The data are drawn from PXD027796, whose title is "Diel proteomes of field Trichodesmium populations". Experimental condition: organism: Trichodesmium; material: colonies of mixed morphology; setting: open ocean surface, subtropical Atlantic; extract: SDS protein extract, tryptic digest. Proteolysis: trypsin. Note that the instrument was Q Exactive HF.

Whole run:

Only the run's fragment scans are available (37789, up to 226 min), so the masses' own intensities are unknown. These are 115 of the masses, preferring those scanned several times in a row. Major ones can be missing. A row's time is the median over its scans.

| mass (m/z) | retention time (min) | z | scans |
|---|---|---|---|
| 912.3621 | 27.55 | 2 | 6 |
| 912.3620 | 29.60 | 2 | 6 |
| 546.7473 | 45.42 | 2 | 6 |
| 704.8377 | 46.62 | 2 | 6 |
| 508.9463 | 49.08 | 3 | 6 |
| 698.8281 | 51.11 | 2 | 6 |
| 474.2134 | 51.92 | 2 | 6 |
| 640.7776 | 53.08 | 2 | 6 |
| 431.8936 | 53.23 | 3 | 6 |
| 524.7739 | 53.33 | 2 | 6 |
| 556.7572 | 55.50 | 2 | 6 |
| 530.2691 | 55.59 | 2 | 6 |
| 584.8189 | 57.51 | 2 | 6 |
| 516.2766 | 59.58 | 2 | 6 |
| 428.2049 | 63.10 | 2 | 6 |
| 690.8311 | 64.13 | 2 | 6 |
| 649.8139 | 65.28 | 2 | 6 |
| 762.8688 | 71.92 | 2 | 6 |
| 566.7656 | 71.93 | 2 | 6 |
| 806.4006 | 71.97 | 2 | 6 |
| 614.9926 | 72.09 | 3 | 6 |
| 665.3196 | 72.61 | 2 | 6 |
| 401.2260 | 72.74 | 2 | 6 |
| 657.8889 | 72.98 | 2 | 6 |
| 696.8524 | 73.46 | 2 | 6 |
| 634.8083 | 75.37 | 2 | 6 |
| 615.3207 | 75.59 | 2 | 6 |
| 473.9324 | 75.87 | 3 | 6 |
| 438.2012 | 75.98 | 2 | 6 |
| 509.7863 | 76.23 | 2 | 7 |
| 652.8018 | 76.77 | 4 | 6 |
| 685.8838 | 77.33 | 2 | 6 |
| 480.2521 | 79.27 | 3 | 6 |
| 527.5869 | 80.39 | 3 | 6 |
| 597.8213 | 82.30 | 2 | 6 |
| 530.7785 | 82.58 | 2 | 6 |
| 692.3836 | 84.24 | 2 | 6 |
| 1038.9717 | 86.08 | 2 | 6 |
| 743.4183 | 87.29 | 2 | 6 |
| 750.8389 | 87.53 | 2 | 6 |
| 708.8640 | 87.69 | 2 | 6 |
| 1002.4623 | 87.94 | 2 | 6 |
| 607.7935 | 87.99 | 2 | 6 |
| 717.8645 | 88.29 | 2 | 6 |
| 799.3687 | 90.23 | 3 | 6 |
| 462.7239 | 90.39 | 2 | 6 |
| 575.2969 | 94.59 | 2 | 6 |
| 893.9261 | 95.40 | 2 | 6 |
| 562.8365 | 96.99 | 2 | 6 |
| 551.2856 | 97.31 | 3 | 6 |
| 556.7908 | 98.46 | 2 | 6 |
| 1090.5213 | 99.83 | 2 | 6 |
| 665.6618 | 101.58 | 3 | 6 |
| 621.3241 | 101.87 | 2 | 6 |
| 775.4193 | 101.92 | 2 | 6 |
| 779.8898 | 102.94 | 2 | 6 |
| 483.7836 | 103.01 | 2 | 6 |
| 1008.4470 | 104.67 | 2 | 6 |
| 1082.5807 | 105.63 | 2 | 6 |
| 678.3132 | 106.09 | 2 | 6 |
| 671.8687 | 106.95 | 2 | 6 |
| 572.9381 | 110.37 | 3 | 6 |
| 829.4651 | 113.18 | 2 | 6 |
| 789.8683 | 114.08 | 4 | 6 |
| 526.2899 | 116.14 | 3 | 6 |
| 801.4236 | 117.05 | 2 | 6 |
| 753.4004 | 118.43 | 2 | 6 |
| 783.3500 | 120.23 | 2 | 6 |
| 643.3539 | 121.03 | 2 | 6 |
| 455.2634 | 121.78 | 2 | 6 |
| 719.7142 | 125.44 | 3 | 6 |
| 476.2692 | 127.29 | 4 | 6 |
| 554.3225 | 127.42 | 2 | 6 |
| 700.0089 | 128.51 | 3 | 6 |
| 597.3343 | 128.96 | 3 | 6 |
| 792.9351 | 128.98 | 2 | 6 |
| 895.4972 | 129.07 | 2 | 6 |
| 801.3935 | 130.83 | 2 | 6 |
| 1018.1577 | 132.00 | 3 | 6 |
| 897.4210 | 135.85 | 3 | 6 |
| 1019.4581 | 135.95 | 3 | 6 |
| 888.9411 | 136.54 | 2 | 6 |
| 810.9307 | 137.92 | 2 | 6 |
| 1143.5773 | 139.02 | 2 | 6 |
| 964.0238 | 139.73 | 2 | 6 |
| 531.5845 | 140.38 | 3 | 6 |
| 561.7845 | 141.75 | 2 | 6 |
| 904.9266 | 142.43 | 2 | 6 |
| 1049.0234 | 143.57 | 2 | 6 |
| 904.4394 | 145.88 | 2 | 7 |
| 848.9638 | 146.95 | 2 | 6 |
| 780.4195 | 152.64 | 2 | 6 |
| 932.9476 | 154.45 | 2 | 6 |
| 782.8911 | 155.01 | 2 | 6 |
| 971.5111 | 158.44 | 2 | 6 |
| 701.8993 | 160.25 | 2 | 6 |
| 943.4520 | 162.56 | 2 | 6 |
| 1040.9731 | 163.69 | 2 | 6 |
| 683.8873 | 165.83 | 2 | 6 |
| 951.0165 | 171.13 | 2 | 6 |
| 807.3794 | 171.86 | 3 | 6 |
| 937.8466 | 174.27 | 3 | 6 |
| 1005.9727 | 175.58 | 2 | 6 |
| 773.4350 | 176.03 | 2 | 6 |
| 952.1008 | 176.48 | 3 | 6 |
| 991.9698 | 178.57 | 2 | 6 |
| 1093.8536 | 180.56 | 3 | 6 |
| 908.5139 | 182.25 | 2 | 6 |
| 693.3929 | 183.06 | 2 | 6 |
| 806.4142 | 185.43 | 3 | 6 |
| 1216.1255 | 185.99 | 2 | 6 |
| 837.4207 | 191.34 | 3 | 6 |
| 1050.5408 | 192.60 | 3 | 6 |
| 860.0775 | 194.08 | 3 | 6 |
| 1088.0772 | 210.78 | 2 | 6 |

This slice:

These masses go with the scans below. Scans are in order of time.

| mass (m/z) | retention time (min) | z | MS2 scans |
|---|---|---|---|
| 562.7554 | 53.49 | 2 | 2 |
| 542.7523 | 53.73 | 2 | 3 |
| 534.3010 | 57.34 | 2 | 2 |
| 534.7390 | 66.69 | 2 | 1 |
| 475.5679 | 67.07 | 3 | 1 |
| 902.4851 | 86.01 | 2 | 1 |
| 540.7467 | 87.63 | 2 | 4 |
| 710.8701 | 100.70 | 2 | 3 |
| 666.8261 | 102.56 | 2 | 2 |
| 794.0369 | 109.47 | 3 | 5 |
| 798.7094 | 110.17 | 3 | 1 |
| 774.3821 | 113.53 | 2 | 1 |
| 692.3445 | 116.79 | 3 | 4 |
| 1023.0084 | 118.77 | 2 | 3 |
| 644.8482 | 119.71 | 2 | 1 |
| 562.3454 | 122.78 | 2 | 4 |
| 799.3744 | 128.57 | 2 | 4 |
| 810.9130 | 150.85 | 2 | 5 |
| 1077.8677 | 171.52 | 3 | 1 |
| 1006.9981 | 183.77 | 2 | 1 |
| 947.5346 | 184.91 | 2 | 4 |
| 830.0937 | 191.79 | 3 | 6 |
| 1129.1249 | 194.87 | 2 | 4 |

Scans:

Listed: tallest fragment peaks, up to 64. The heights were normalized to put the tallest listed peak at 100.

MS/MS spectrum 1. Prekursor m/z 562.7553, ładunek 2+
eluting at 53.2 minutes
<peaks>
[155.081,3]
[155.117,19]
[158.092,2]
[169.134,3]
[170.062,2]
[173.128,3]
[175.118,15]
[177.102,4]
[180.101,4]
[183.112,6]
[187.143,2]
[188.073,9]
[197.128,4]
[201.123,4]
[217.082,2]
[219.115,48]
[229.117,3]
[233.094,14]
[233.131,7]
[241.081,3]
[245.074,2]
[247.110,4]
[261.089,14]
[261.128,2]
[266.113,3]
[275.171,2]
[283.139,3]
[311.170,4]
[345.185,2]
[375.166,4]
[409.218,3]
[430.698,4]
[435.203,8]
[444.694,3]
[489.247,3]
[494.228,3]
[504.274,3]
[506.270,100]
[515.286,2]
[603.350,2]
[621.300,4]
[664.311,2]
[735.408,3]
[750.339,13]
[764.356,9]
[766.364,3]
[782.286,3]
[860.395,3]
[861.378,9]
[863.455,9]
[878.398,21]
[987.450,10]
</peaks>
Possible identities:
* M[Oxidation]VQEDPSFR - almost certain
Annotation: 175.118 (y1), 409.218 (y3), 506.270 (y4), 621.300 (y5), 750.339 (y6), 878.398 (y7), 247.110 (b2), 375.166 (b3), 158.092 (y1-17), 861.378 (y7-17), 430.698 (y7-18^2+), 183.112 (b2-64), 311.170 (b3-64), 219.115 (a2), 217.082 (int. ED-28), 245.074 (int. ED)

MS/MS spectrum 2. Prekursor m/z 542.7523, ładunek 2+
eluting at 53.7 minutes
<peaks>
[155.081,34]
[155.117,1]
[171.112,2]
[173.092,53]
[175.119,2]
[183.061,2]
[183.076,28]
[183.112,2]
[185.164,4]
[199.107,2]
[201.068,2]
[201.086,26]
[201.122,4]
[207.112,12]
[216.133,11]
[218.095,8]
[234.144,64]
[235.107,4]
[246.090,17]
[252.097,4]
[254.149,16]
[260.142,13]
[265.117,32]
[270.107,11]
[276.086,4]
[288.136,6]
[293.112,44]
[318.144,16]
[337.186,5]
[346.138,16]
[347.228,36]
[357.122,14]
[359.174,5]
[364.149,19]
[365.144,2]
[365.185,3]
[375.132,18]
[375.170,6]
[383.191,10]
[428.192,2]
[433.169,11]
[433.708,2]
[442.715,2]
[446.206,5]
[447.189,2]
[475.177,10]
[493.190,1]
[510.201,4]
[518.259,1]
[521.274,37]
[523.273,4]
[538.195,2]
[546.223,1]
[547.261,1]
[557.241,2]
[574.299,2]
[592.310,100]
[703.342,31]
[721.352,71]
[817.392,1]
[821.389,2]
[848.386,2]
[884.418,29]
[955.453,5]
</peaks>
Possible identities:
* EAYEAC[Propionamide]ISK - highly likely
Annotation: 234.144 (y2), 347.228 (y3), 521.274 (y4), 592.310 (y5), 721.352 (y6), 884.418 (y7), 442.715 (y7^2+), 955.453 (y8), 201.086 (b2), 364.149 (b3), 493.190 (b4), 216.133 (y2-18), 574.299 (y5-18), 703.342 (y6-18), 433.708 (y7-18^2+), 183.076 (b2-18), 346.138 (b3-18), 475.177 (b4-18), 546.223 (b5-18), 173.092 (a2), 183.112 (int. IS-18), 201.122 (int. IS), 207.112 (int. AY-28), 218.095 (int. AC[Propionamide]-28), 235.107 (int. AY), 246.090 (int. AC[Propionamide]), 260.142 (int. C[Propionamide]I-28), 265.117 (int. YE-28), 288.136 (int. C[Propionamide]I), 293.112 (int. YE), 357.122 (int. EAC[Propionamide]-18), 359.174 (int. AC[Propionamide]I), 375.132 (int. EAC[Propionamide]), 375.170 (int. C[Propionamide]IS), 446.206 (int. AC[Propionamide]IS), 538.195 (int. YEAC[Propionamide])

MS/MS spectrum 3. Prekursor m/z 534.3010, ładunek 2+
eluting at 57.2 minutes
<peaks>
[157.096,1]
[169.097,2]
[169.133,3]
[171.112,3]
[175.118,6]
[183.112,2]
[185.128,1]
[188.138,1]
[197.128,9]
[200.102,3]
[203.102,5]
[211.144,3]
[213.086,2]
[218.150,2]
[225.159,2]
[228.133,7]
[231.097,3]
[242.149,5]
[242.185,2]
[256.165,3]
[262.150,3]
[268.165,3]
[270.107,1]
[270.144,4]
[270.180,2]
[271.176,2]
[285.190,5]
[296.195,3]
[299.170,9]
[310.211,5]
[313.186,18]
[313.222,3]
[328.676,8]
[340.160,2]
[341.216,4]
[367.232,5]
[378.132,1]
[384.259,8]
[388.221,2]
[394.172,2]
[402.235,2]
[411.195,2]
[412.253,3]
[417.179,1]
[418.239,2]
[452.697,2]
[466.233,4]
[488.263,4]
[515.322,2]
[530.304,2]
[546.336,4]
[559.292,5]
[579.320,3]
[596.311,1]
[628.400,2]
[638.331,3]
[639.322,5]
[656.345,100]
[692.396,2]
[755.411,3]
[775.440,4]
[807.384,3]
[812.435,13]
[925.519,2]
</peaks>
Possible identities:
* AALGVPAGNAAR - almost certain
Annotation: 175.118 (y1), 559.292 (y6), 656.345 (y7), 328.676 (y7^2+), 755.411 (y8), 812.435 (y9), 925.519 (y10), 256.165 (b3), 313.186 (b4), 412.253 (b5), 639.322 (y7-17), 285.190 (a4), 384.259 (a5), 157.096 (int. GV), 169.097 (int. PA), 169.133 (int. VP-28), 171.112 (int. LG), 185.128 (int. AL), 197.128 (int. VP), 242.149 (int. ALG), 268.165 (int. VPA), 270.180 (int. LGV), 340.160 (int. PAGN), 341.216 (int. ALGV), 367.232 (int. LGVP), 411.195 (int. PAGNA)

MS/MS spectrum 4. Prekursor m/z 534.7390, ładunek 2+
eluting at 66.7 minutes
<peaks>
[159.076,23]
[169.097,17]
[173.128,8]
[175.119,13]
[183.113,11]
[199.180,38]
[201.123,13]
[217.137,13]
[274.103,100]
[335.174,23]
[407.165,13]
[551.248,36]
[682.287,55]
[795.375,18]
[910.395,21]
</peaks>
Possible identities:
* TGDIMSEGMK - almost certain
Annotation: 335.174 (y3), 551.248 (y5), 682.287 (y6), 795.375 (y7), 910.395 (y8), 159.076 (b2), 274.103 (b3)

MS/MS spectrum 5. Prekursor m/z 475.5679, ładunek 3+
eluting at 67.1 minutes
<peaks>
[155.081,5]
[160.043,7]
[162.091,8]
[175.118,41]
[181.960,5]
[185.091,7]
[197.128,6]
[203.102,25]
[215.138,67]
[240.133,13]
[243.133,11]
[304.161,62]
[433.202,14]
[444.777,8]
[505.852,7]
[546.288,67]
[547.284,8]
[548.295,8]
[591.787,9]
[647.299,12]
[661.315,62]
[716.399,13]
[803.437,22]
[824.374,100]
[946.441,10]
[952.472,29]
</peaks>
Possible identities:
* LETEKYDLEER - almost certain
Annotation: 175.118 (y1), 304.161 (y2), 433.202 (y3), 546.288 (y4), 661.315 (y5), 824.374 (y6), 952.472 (y7), 591.787 (y9^2+), 243.133 (b2), 647.299 (y10-18^2+), 215.138 (a2)

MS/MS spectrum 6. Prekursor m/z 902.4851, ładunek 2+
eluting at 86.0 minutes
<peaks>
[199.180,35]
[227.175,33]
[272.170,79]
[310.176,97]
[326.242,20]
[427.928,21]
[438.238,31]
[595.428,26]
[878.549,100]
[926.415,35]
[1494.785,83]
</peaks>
Possible identities:
* LIVIRPADGNETSGAYK - highly likely
Annotation: 310.176 (y2), 438.238 (y4), 926.415 (y9), 227.175 (b2), 326.242 (b3), 595.428 (b5), 878.549 (b8), 1494.785 (b15), 199.180 (a2)

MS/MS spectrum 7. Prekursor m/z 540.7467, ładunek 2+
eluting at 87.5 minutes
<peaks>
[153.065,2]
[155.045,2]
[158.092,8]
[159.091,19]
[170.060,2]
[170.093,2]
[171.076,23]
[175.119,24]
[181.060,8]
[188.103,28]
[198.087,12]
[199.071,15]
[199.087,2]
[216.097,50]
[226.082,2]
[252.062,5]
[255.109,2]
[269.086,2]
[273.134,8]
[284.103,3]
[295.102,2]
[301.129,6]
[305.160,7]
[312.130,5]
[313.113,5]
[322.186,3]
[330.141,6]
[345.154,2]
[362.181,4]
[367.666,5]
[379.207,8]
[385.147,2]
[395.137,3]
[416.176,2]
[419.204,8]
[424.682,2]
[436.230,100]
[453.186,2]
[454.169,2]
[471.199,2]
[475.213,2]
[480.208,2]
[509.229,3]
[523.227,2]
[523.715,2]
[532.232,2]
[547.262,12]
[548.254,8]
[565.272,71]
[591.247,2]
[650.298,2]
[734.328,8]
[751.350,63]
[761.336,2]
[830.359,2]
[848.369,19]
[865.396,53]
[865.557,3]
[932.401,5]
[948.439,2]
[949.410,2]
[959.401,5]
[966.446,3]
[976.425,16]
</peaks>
Possible identities:
* NTNWEGGFR - almost certain
Annotation: 175.119 (y1), 322.186 (y2), 379.207 (y3), 436.230 (y4), 565.272 (y5), 751.350 (y6), 865.396 (y7), 966.446 (y8), 216.097 (b2), 330.141 (b3), 158.092 (y1-17), 305.160 (y2-17), 362.181 (y3-17), 419.204 (y4-17), 547.262 (y5-18), 734.328 (y6-17), 367.666 (y6-17^2+), 848.369 (y7-17), 948.439 (y8-18), 949.410 (y8-17), 475.213 (y8-17^2+), 198.087 (b2-18), 199.071 (b2-17), 312.130 (b3-18), 313.113 (b3-17), 188.103 (a2), 532.232 (precursor-17^2+), 273.134 (int. NW-28), 301.129 (int. NW), 159.091 (immonium W)

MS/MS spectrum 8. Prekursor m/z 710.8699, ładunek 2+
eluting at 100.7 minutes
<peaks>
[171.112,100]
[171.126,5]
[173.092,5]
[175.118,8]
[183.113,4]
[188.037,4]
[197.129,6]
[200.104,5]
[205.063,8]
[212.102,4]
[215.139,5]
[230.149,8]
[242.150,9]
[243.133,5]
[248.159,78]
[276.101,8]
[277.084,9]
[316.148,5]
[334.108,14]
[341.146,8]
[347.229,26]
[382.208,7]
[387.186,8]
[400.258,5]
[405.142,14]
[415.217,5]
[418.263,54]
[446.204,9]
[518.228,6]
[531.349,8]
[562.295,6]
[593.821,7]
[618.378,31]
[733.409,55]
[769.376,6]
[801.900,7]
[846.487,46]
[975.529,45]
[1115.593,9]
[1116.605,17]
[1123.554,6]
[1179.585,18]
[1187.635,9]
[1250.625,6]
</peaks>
Possible identities:
* VAAGM[Oxidation]ELDSIAVTK - almost certain
Annotation: 248.159 (y2), 347.229 (y3), 418.263 (y4), 531.349 (y5), 618.378 (y6), 733.409 (y7), 846.487 (y8), 975.529 (y9), 1179.585 (y11), 1250.625 (y12), 171.112 (b2), 242.150 (b3), 446.204 (b5), 230.149 (y2-18), 400.258 (y4-18), 1115.593 (y11-64), 382.208 (b5-64), 205.063 (int. GM[Oxidation]), 215.139 (int. EL-28), 243.133 (int. EL), 276.101 (int. AGM[Oxidation]), 277.084 (int. M[Oxidation]E), 316.148 (int. LDS), 334.108 (int. GM[Oxidation]E), 387.186 (int. DSIA), 405.142 (int. AGM[Oxidation]E)

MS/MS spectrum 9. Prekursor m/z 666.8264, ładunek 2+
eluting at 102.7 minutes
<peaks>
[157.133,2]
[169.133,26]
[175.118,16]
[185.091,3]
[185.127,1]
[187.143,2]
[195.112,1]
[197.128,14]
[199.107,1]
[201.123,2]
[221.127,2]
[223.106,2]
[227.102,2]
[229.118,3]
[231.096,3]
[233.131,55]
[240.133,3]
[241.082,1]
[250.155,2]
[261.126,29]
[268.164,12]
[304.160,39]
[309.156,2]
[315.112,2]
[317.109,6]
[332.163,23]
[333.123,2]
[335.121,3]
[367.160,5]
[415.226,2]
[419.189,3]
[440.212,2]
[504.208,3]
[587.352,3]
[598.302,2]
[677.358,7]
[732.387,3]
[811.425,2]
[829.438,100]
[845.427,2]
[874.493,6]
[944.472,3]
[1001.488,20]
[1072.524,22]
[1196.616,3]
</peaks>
Possible identities:
* M[Oxidation]LAGDPSILDER - almost certain
Annotation: 175.118 (y1), 304.160 (y2), 419.189 (y3), 732.387 (y6), 829.438 (y7), 415.226 (y7^2+), 944.472 (y8), 1001.488 (y9), 1072.524 (y10), 261.126 (b2), 332.163 (b3), 504.208 (b5), 811.425 (y7-18), 197.128 (b2-64), 268.164 (b3-64), 440.212 (b5-64), 233.131 (a2), 157.133 (int. LA-28), 185.091 (int. PS), 185.127 (int. LA), 201.123 (int. SI), 229.118 (int. LD)

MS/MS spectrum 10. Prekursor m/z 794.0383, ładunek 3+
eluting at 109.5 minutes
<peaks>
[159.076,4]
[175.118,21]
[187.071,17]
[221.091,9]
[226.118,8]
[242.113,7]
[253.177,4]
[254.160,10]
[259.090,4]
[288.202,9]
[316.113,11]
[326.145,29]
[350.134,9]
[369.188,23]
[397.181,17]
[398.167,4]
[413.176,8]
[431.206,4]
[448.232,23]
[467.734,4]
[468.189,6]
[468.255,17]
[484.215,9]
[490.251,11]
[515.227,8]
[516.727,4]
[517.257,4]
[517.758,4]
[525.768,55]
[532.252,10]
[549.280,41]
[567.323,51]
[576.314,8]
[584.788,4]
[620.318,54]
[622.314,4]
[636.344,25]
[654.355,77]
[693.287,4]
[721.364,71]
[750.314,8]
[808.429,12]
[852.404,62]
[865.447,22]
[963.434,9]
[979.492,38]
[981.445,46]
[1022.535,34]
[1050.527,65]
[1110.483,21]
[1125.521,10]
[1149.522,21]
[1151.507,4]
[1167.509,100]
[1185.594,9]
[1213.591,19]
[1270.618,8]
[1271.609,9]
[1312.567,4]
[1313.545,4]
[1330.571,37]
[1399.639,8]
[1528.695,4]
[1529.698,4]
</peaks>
Possible identities:
* RPDVVSPGGNAYGEEMTATC[Carbamidomethyl]LR - almost certain
Annotation: 175.118 (y1), 288.202 (y2), 448.232 (y3), 549.280 (y4), 620.318 (y5), 721.364 (y6), 852.404 (y7), 981.445 (y8), 1110.483 (y9), 1167.509 (y10), 1330.571 (y11), 254.160 (b2), 369.188 (b3), 468.255 (b4), 567.323 (b5), 654.355 (b6), 808.429 (b8), 865.447 (b9), 979.492 (b10), 490.251 (b10^2+), 1050.527 (b11), 525.768 (b11^2+), 1213.591 (b12), 1270.618 (b13), 1528.695 (b15), 431.206 (y3-17), 532.252 (y4-17), 963.434 (y8-18), 1312.567 (y11-18), 1313.545 (y11-17), 226.118 (b4-17^2+), 636.344 (b6-18), 517.257 (b11-17^2+), 1022.535 (a11), 1185.594 (a12), 159.076 (int. GE-28), 187.071 (int. GE), 221.091 (int. YG), 242.113 (int. SPG), 259.090 (int. EE), 316.113 (int. GEE), 326.145 (int. PGGN), 350.134 (int. YGE), 397.181 (int. PGGNA), 517.758 (b11-17^2+ M+1), 1529.698 (b15 M+1)

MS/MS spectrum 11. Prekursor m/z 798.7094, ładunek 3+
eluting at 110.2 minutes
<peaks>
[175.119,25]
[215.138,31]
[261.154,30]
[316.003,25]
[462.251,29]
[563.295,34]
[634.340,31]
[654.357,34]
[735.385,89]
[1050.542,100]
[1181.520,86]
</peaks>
Possible identities:
* RPDVVSPGGNAYGEEMTATC[Propionamide]LR - about even
Annotation: 175.119 (y1), 462.251 (y3), 563.295 (y4), 634.340 (y5), 735.385 (y6), 1181.520 (y10), 654.357 (b6), 1050.542 (b11)

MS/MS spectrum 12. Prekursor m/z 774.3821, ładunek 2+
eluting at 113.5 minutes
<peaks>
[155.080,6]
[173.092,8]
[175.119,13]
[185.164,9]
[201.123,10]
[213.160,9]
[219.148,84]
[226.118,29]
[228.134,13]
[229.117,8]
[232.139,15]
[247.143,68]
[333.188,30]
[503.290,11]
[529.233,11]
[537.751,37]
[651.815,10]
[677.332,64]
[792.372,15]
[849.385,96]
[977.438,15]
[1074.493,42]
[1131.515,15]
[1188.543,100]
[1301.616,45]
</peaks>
Possible identities:
* FVIGGPQGDC[Propionamide]GLTGR - highly likely
Annotation: 175.119 (y1), 232.139 (y2), 333.188 (y3), 503.290 (y5), 677.332 (y6), 792.372 (y7), 849.385 (y8), 977.438 (y9), 1074.493 (y10), 537.751 (y10^2+), 1131.515 (y11), 1188.543 (y12), 1301.616 (y13), 247.143 (b2), 529.233 (y10-17^2+), 219.148 (a2), 155.080 (int. GP), 185.164 (int. VI-28), 213.160 (int. VI), 226.118 (int. PQ), 228.134 (int. IGG)

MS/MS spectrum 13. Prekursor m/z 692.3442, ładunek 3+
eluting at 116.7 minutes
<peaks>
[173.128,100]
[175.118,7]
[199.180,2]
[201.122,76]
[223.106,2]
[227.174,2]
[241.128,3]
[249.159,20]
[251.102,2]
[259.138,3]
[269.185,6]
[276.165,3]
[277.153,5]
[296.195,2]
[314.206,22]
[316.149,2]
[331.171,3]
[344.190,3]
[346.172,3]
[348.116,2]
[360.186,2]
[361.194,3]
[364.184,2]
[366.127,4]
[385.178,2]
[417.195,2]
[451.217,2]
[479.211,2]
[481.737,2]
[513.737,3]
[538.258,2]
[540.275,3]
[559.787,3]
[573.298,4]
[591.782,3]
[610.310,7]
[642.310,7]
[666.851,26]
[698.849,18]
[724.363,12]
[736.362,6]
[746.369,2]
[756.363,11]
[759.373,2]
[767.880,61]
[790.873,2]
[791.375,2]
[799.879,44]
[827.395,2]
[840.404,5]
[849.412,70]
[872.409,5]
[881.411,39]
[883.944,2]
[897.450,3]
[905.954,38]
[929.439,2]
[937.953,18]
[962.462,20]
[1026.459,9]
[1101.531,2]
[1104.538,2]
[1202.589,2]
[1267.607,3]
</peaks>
Possible identities: not identified

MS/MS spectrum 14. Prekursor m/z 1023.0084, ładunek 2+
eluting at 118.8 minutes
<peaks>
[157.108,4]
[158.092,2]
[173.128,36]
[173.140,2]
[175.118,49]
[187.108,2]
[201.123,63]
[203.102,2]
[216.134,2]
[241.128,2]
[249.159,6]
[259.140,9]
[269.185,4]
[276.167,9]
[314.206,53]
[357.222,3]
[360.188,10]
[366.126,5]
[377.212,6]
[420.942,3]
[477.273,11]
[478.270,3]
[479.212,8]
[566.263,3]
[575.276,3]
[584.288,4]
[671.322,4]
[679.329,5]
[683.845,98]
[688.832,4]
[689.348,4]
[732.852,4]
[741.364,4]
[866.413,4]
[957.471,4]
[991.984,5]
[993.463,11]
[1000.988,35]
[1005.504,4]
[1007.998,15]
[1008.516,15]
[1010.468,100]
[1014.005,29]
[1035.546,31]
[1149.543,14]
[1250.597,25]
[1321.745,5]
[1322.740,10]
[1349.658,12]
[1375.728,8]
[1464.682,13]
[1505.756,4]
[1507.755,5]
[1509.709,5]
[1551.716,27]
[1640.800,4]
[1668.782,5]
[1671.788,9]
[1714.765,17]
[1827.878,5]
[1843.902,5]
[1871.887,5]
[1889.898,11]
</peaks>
Possible identities:
* SLLYSDITRPGGNMYTTR - almost certain
Annotation: 175.118 (y1), 276.167 (y2), 377.212 (y3), 671.322 (y5), 683.845 (y12^2+), 741.364 (y13^2+), 866.413 (y15^2+), 201.123 (b2), 314.206 (b3), 477.273 (b4), 679.329 (b6), 1505.756 (b14), 1668.782 (b15), 157.108 (y1-18), 158.092 (y1-17), 259.140 (y2-17), 360.188 (y3-17), 1349.658 (y12-17), 1464.682 (y13-17), 732.852 (y13-17^2+), 1551.716 (y14-17), 1714.765 (y15-17), 1827.878 (y16-17), 173.128 (a2), 1640.800 (a15), 1014.005 (precursor-18^2+), 203.102 (int. TT), 366.126 (int. YSD), 479.212 (int. LYSD)

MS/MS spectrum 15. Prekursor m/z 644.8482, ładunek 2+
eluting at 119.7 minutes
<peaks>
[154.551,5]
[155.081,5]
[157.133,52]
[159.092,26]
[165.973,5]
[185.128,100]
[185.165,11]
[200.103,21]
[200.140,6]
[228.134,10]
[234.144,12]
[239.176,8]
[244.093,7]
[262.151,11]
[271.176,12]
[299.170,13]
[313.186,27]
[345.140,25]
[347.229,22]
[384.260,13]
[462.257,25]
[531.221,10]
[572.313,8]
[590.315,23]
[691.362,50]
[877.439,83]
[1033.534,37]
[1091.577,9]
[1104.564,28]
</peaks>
Possible identities:
* LAAGVWTQDVTK - almost certain
Annotation: 347.229 (y3), 462.257 (y4), 590.315 (y5), 691.362 (y6), 877.439 (y7), 1033.534 (y9), 1104.564 (y10), 185.128 (b2), 313.186 (b4), 157.133 (a2), 200.103 (int. AAG), 228.134 (int. AGV), 244.093 (int. QD), 299.170 (int. AAGV), 345.140 (int. TQD), 531.221 (int. WTQD), 159.092 (immonium W)

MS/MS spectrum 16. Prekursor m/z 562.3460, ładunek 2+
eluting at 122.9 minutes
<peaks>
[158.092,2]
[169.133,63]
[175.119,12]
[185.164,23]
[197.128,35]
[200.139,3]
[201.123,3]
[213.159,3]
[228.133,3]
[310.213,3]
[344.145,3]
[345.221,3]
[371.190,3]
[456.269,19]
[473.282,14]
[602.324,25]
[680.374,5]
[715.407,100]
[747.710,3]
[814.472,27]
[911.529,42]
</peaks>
Possible identities:
* LVPVLEQVAR - almost certain
Annotation: 175.119 (y1), 345.221 (y3), 473.282 (y4), 602.324 (y5), 715.407 (y6), 814.472 (y7), 911.529 (y8), 456.269 (y8^2+), 213.159 (b2), 310.213 (b3), 158.092 (y1-17), 185.164 (a2), 169.133 (int. VP-28), 197.128 (int. VP), 200.139 (int. QV-28), 228.133 (int. QV), 371.190 (int. LEQ)

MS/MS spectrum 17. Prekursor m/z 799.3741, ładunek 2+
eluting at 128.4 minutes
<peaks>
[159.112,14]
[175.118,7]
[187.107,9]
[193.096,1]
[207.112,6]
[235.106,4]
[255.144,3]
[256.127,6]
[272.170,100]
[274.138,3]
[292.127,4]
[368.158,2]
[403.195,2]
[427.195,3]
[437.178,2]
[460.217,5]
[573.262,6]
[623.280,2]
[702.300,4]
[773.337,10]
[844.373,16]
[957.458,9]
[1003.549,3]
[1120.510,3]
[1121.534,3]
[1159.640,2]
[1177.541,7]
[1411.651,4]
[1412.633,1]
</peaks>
Possible identities:
* SVSFGYLAAEGEDPR - almost certain
Annotation: 175.118 (y1), 272.170 (y2), 573.262 (y5), 702.300 (y6), 773.337 (y7), 844.373 (y8), 957.458 (y9), 1120.510 (y10), 1177.541 (y11), 1411.651 (y13), 187.107 (b2), 274.138 (b3), 255.144 (y2-17), 256.127 (b3-18), 403.195 (b4-18), 460.217 (b5-18), 623.280 (b6-18), 159.112 (a2), 207.112 (int. SF-28), 235.106 (int. SF), 292.127 (int. SFG), 368.158 (int. FGY)

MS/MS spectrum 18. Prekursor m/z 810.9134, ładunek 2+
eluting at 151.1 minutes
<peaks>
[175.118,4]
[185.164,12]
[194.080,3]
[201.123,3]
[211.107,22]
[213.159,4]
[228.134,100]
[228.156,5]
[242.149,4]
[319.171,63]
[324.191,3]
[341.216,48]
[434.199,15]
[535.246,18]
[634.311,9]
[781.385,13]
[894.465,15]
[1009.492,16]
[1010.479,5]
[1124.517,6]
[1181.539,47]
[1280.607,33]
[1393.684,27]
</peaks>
Possible identities:
* VQLVGDDLFVTN[Deamidated]GSR - almost certain
Annotation: 175.118 (y1), 319.171 (y3), 434.199 (y4), 535.246 (y5), 634.311 (y6), 781.385 (y7), 894.465 (y8), 1009.492 (y9), 1124.517 (y10), 1181.539 (y11), 1280.607 (y12), 1393.684 (y13), 228.134 (b2), 341.216 (b3), 211.107 (b2-17), 324.191 (b3-17), 185.164 (int. LV-28), 201.123 (int. VT), 213.159 (int. LV), 242.149 (int. QL)

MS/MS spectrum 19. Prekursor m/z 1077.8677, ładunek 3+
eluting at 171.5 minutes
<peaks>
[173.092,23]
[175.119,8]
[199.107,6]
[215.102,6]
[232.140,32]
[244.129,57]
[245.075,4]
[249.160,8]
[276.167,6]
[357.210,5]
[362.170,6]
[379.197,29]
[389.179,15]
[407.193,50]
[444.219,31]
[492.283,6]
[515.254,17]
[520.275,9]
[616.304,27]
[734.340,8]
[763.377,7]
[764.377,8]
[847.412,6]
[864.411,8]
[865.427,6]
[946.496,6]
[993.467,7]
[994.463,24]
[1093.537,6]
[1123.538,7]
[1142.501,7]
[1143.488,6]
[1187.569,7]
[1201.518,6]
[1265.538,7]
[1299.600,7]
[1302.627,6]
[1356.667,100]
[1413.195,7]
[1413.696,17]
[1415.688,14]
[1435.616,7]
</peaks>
Possible identities:
* TAAYIPIQEMSINRVENPEEVLQSNETR - highly likely
Annotation: 175.119 (y1), 276.167 (y2), 734.340 (y6), 946.496 (y8), 1415.688 (y12), 1187.569 (y20^2+), 1356.667 (y23^2+), 1413.195 (y24^2+), 173.092 (b2), 244.129 (b3), 407.193 (b4), 520.275 (b5), 389.179 (b4-18), 379.197 (a4), 492.283 (a5), 1413.696 (y24^2+ M+1)

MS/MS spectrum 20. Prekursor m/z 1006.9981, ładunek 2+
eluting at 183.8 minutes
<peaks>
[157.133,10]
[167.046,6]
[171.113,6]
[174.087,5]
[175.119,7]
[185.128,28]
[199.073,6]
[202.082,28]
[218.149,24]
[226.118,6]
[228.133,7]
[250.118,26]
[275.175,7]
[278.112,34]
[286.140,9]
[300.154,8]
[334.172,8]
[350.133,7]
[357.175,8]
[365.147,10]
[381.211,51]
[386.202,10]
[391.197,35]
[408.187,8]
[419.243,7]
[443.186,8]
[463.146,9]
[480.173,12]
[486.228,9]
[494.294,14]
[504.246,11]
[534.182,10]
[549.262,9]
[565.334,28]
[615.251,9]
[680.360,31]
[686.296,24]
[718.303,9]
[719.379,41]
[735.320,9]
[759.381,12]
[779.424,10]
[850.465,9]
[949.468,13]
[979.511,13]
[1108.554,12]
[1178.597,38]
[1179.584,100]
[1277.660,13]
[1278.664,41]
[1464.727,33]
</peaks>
Possible identities:
* LASNYDAVAQ[Deamidated]EAVDAIYAK - highly likely
Annotation: 218.149 (y2), 381.211 (y3), 494.294 (y4), 565.334 (y5), 680.360 (y6), 779.424 (y7), 850.465 (y8), 979.511 (y9), 1108.554 (y10), 1179.584 (y11), 1278.664 (y12), 1464.727 (y14), 185.128 (b2), 386.202 (b4), 549.262 (b5), 735.320 (b7), 718.303 (b7-17), 157.133 (a2), 171.113 (int. AV), 174.087 (int. SN-28), 202.082 (int. SN), 250.118 (int. NY-28), 278.112 (int. NY), 286.140 (int. DAV), 300.154 (int. VAQ[Deamidated]), 350.133 (int. YDA), 357.175 (int. DAVA), 365.147 (int. SNY), 480.173 (int. SNYD)

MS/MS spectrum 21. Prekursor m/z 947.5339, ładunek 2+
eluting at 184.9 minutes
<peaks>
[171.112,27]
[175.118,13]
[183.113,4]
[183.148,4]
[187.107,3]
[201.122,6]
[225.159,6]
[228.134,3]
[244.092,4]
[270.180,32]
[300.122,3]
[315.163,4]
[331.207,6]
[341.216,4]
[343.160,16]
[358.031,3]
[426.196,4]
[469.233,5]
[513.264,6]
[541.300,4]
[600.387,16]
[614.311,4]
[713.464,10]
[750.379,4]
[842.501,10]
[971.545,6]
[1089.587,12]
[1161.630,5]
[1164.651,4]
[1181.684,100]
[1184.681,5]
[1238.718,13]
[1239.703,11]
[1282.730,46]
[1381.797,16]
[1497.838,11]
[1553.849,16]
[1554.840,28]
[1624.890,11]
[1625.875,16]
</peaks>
Possible identities:
* GIVAGDVTPIEEIGLVGVR - almost certain
Annotation: 175.118 (y1), 331.207 (y3), 713.464 (y7), 842.501 (y8), 971.545 (y9), 1181.684 (y11), 1282.730 (y12), 1381.797 (y13), 1553.849 (y15), 1624.890 (y16), 171.112 (b2), 270.180 (b3), 341.216 (b4), 513.264 (b6), 1164.651 (y11-17), 183.113 (int. VT-18), 201.122 (int. VT), 228.134 (int. VAG), 244.092 (int. AGD), 343.160 (int. VAGD), 1554.840 (y15 M+1)

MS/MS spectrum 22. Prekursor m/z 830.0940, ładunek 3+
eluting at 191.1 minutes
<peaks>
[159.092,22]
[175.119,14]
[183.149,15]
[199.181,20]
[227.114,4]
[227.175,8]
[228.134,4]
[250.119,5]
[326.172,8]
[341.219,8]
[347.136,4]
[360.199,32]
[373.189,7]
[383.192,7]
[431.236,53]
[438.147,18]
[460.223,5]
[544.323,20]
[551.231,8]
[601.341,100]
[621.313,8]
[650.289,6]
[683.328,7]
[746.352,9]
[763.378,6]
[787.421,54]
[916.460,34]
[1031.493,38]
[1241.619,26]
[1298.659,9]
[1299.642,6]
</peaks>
Possible identities:
* LINYC[Carbamidomethyl]LVVGGTGPLDEWGIAGQR - almost certain
Annotation: 175.119 (y1), 360.199 (y3), 431.236 (y4), 544.323 (y5), 601.341 (y6), 787.421 (y7), 916.460 (y8), 1031.493 (y9), 1241.619 (y11), 621.313 (y11^2+), 1298.659 (y12), 227.175 (b2), 341.219 (b3), 199.181 (a2), 228.134 (int. IN), 326.172 (int. PLD), 373.189 (int. C[Carbamidomethyl]LV), 383.192 (int. GPLD), 438.147 (int. NYC[Carbamidomethyl]), 551.231 (int. INYC[Carbamidomethyl]), 159.092 (immonium W)

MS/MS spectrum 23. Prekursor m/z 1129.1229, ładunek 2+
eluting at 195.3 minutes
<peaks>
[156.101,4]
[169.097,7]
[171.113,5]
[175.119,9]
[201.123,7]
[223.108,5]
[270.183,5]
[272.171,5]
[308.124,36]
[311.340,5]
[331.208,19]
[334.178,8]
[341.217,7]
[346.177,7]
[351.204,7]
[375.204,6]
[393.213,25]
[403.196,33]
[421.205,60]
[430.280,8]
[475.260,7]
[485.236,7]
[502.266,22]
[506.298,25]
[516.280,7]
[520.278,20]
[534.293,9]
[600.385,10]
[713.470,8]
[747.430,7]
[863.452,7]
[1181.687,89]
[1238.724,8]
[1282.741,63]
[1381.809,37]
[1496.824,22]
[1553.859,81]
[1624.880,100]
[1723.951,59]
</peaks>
Against scan 21, the neutral mass is about 363.18 Da heavier. The peaks in common include scan 21's y1, y3, y7, y11, y12, y13, y15 and y16. Shifted by that mass: scan 21's b2 to 534.293 (b5 here).
Possible identities:
* VTYGIVAGDVTPIEEIGLVGVR - almost certain
Annotation: 175.119 (y1), 331.208 (y3), 430.280 (y4), 600.385 (y6), 713.470 (y7), 1181.687 (y11), 1282.741 (y12), 1381.809 (y13), 1496.824 (y14), 1553.859 (y15), 1624.880 (y16), 1723.951 (y17), 201.123 (b2), 421.205 (b4), 534.293 (b5), 346.177 (b3-18), 403.196 (b4-18), 516.280 (b5-18), 393.213 (a4), 506.298 (a5), 171.113 (int. GI), 270.183 (int. GIV), 334.178 (int. YGI), 341.217 (int. GIVA)

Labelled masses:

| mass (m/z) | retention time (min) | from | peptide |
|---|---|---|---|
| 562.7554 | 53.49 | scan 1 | M[Oxidation]VQEDPSFR |
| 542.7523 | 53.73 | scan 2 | EAYEAC[Propionamide]ISK |
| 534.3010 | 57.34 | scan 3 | AALGVPAGNAAR |
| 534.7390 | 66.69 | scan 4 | TGDIMSEGMK |
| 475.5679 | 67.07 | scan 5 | LETEKYDLEER |
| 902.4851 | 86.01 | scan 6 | LIVIRPADGNETSGAYK |
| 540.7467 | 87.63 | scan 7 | NTNWEGGFR |
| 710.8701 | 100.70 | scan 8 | VAAGM[Oxidation]ELDSIAVTK |
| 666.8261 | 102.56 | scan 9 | M[Oxidation]LAGDPSILDER |
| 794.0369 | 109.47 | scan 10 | RPDVVSPGGNAYGEEMTATC[Carbamidomethyl]LR |
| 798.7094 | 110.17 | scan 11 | RPDVVSPGGNAYGEEMTATC[Propionamide]LR (only a guess) |
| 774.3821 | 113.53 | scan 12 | FVIGGPQGDC[Propionamide]GLTGR |
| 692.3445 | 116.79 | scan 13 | unknown |
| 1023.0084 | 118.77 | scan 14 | SLLYSDITRPGGNMYTTR |
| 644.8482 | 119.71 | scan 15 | LAAGVWTQDVTK |
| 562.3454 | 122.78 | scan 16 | LVPVLEQVAR |
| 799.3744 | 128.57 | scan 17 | SVSFGYLAAEGEDPR |
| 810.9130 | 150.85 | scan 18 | VQLVGDDLFVTN[Deamidated]GSR |
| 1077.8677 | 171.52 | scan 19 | TAAYIPIQEMSINRVENPEEVLQSNETR |
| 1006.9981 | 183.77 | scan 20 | LASNYDAVAQ[Deamidated]EAVDAIYAK |
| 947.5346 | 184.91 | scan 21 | GIVAGDVTPIEEIGLVGVR |
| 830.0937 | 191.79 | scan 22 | LINYC[Carbamidomethyl]LVVGGTGPLDEWGIAGQR |
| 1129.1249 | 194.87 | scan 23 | VTYGIVAGDVTPIEEIGLVGVR |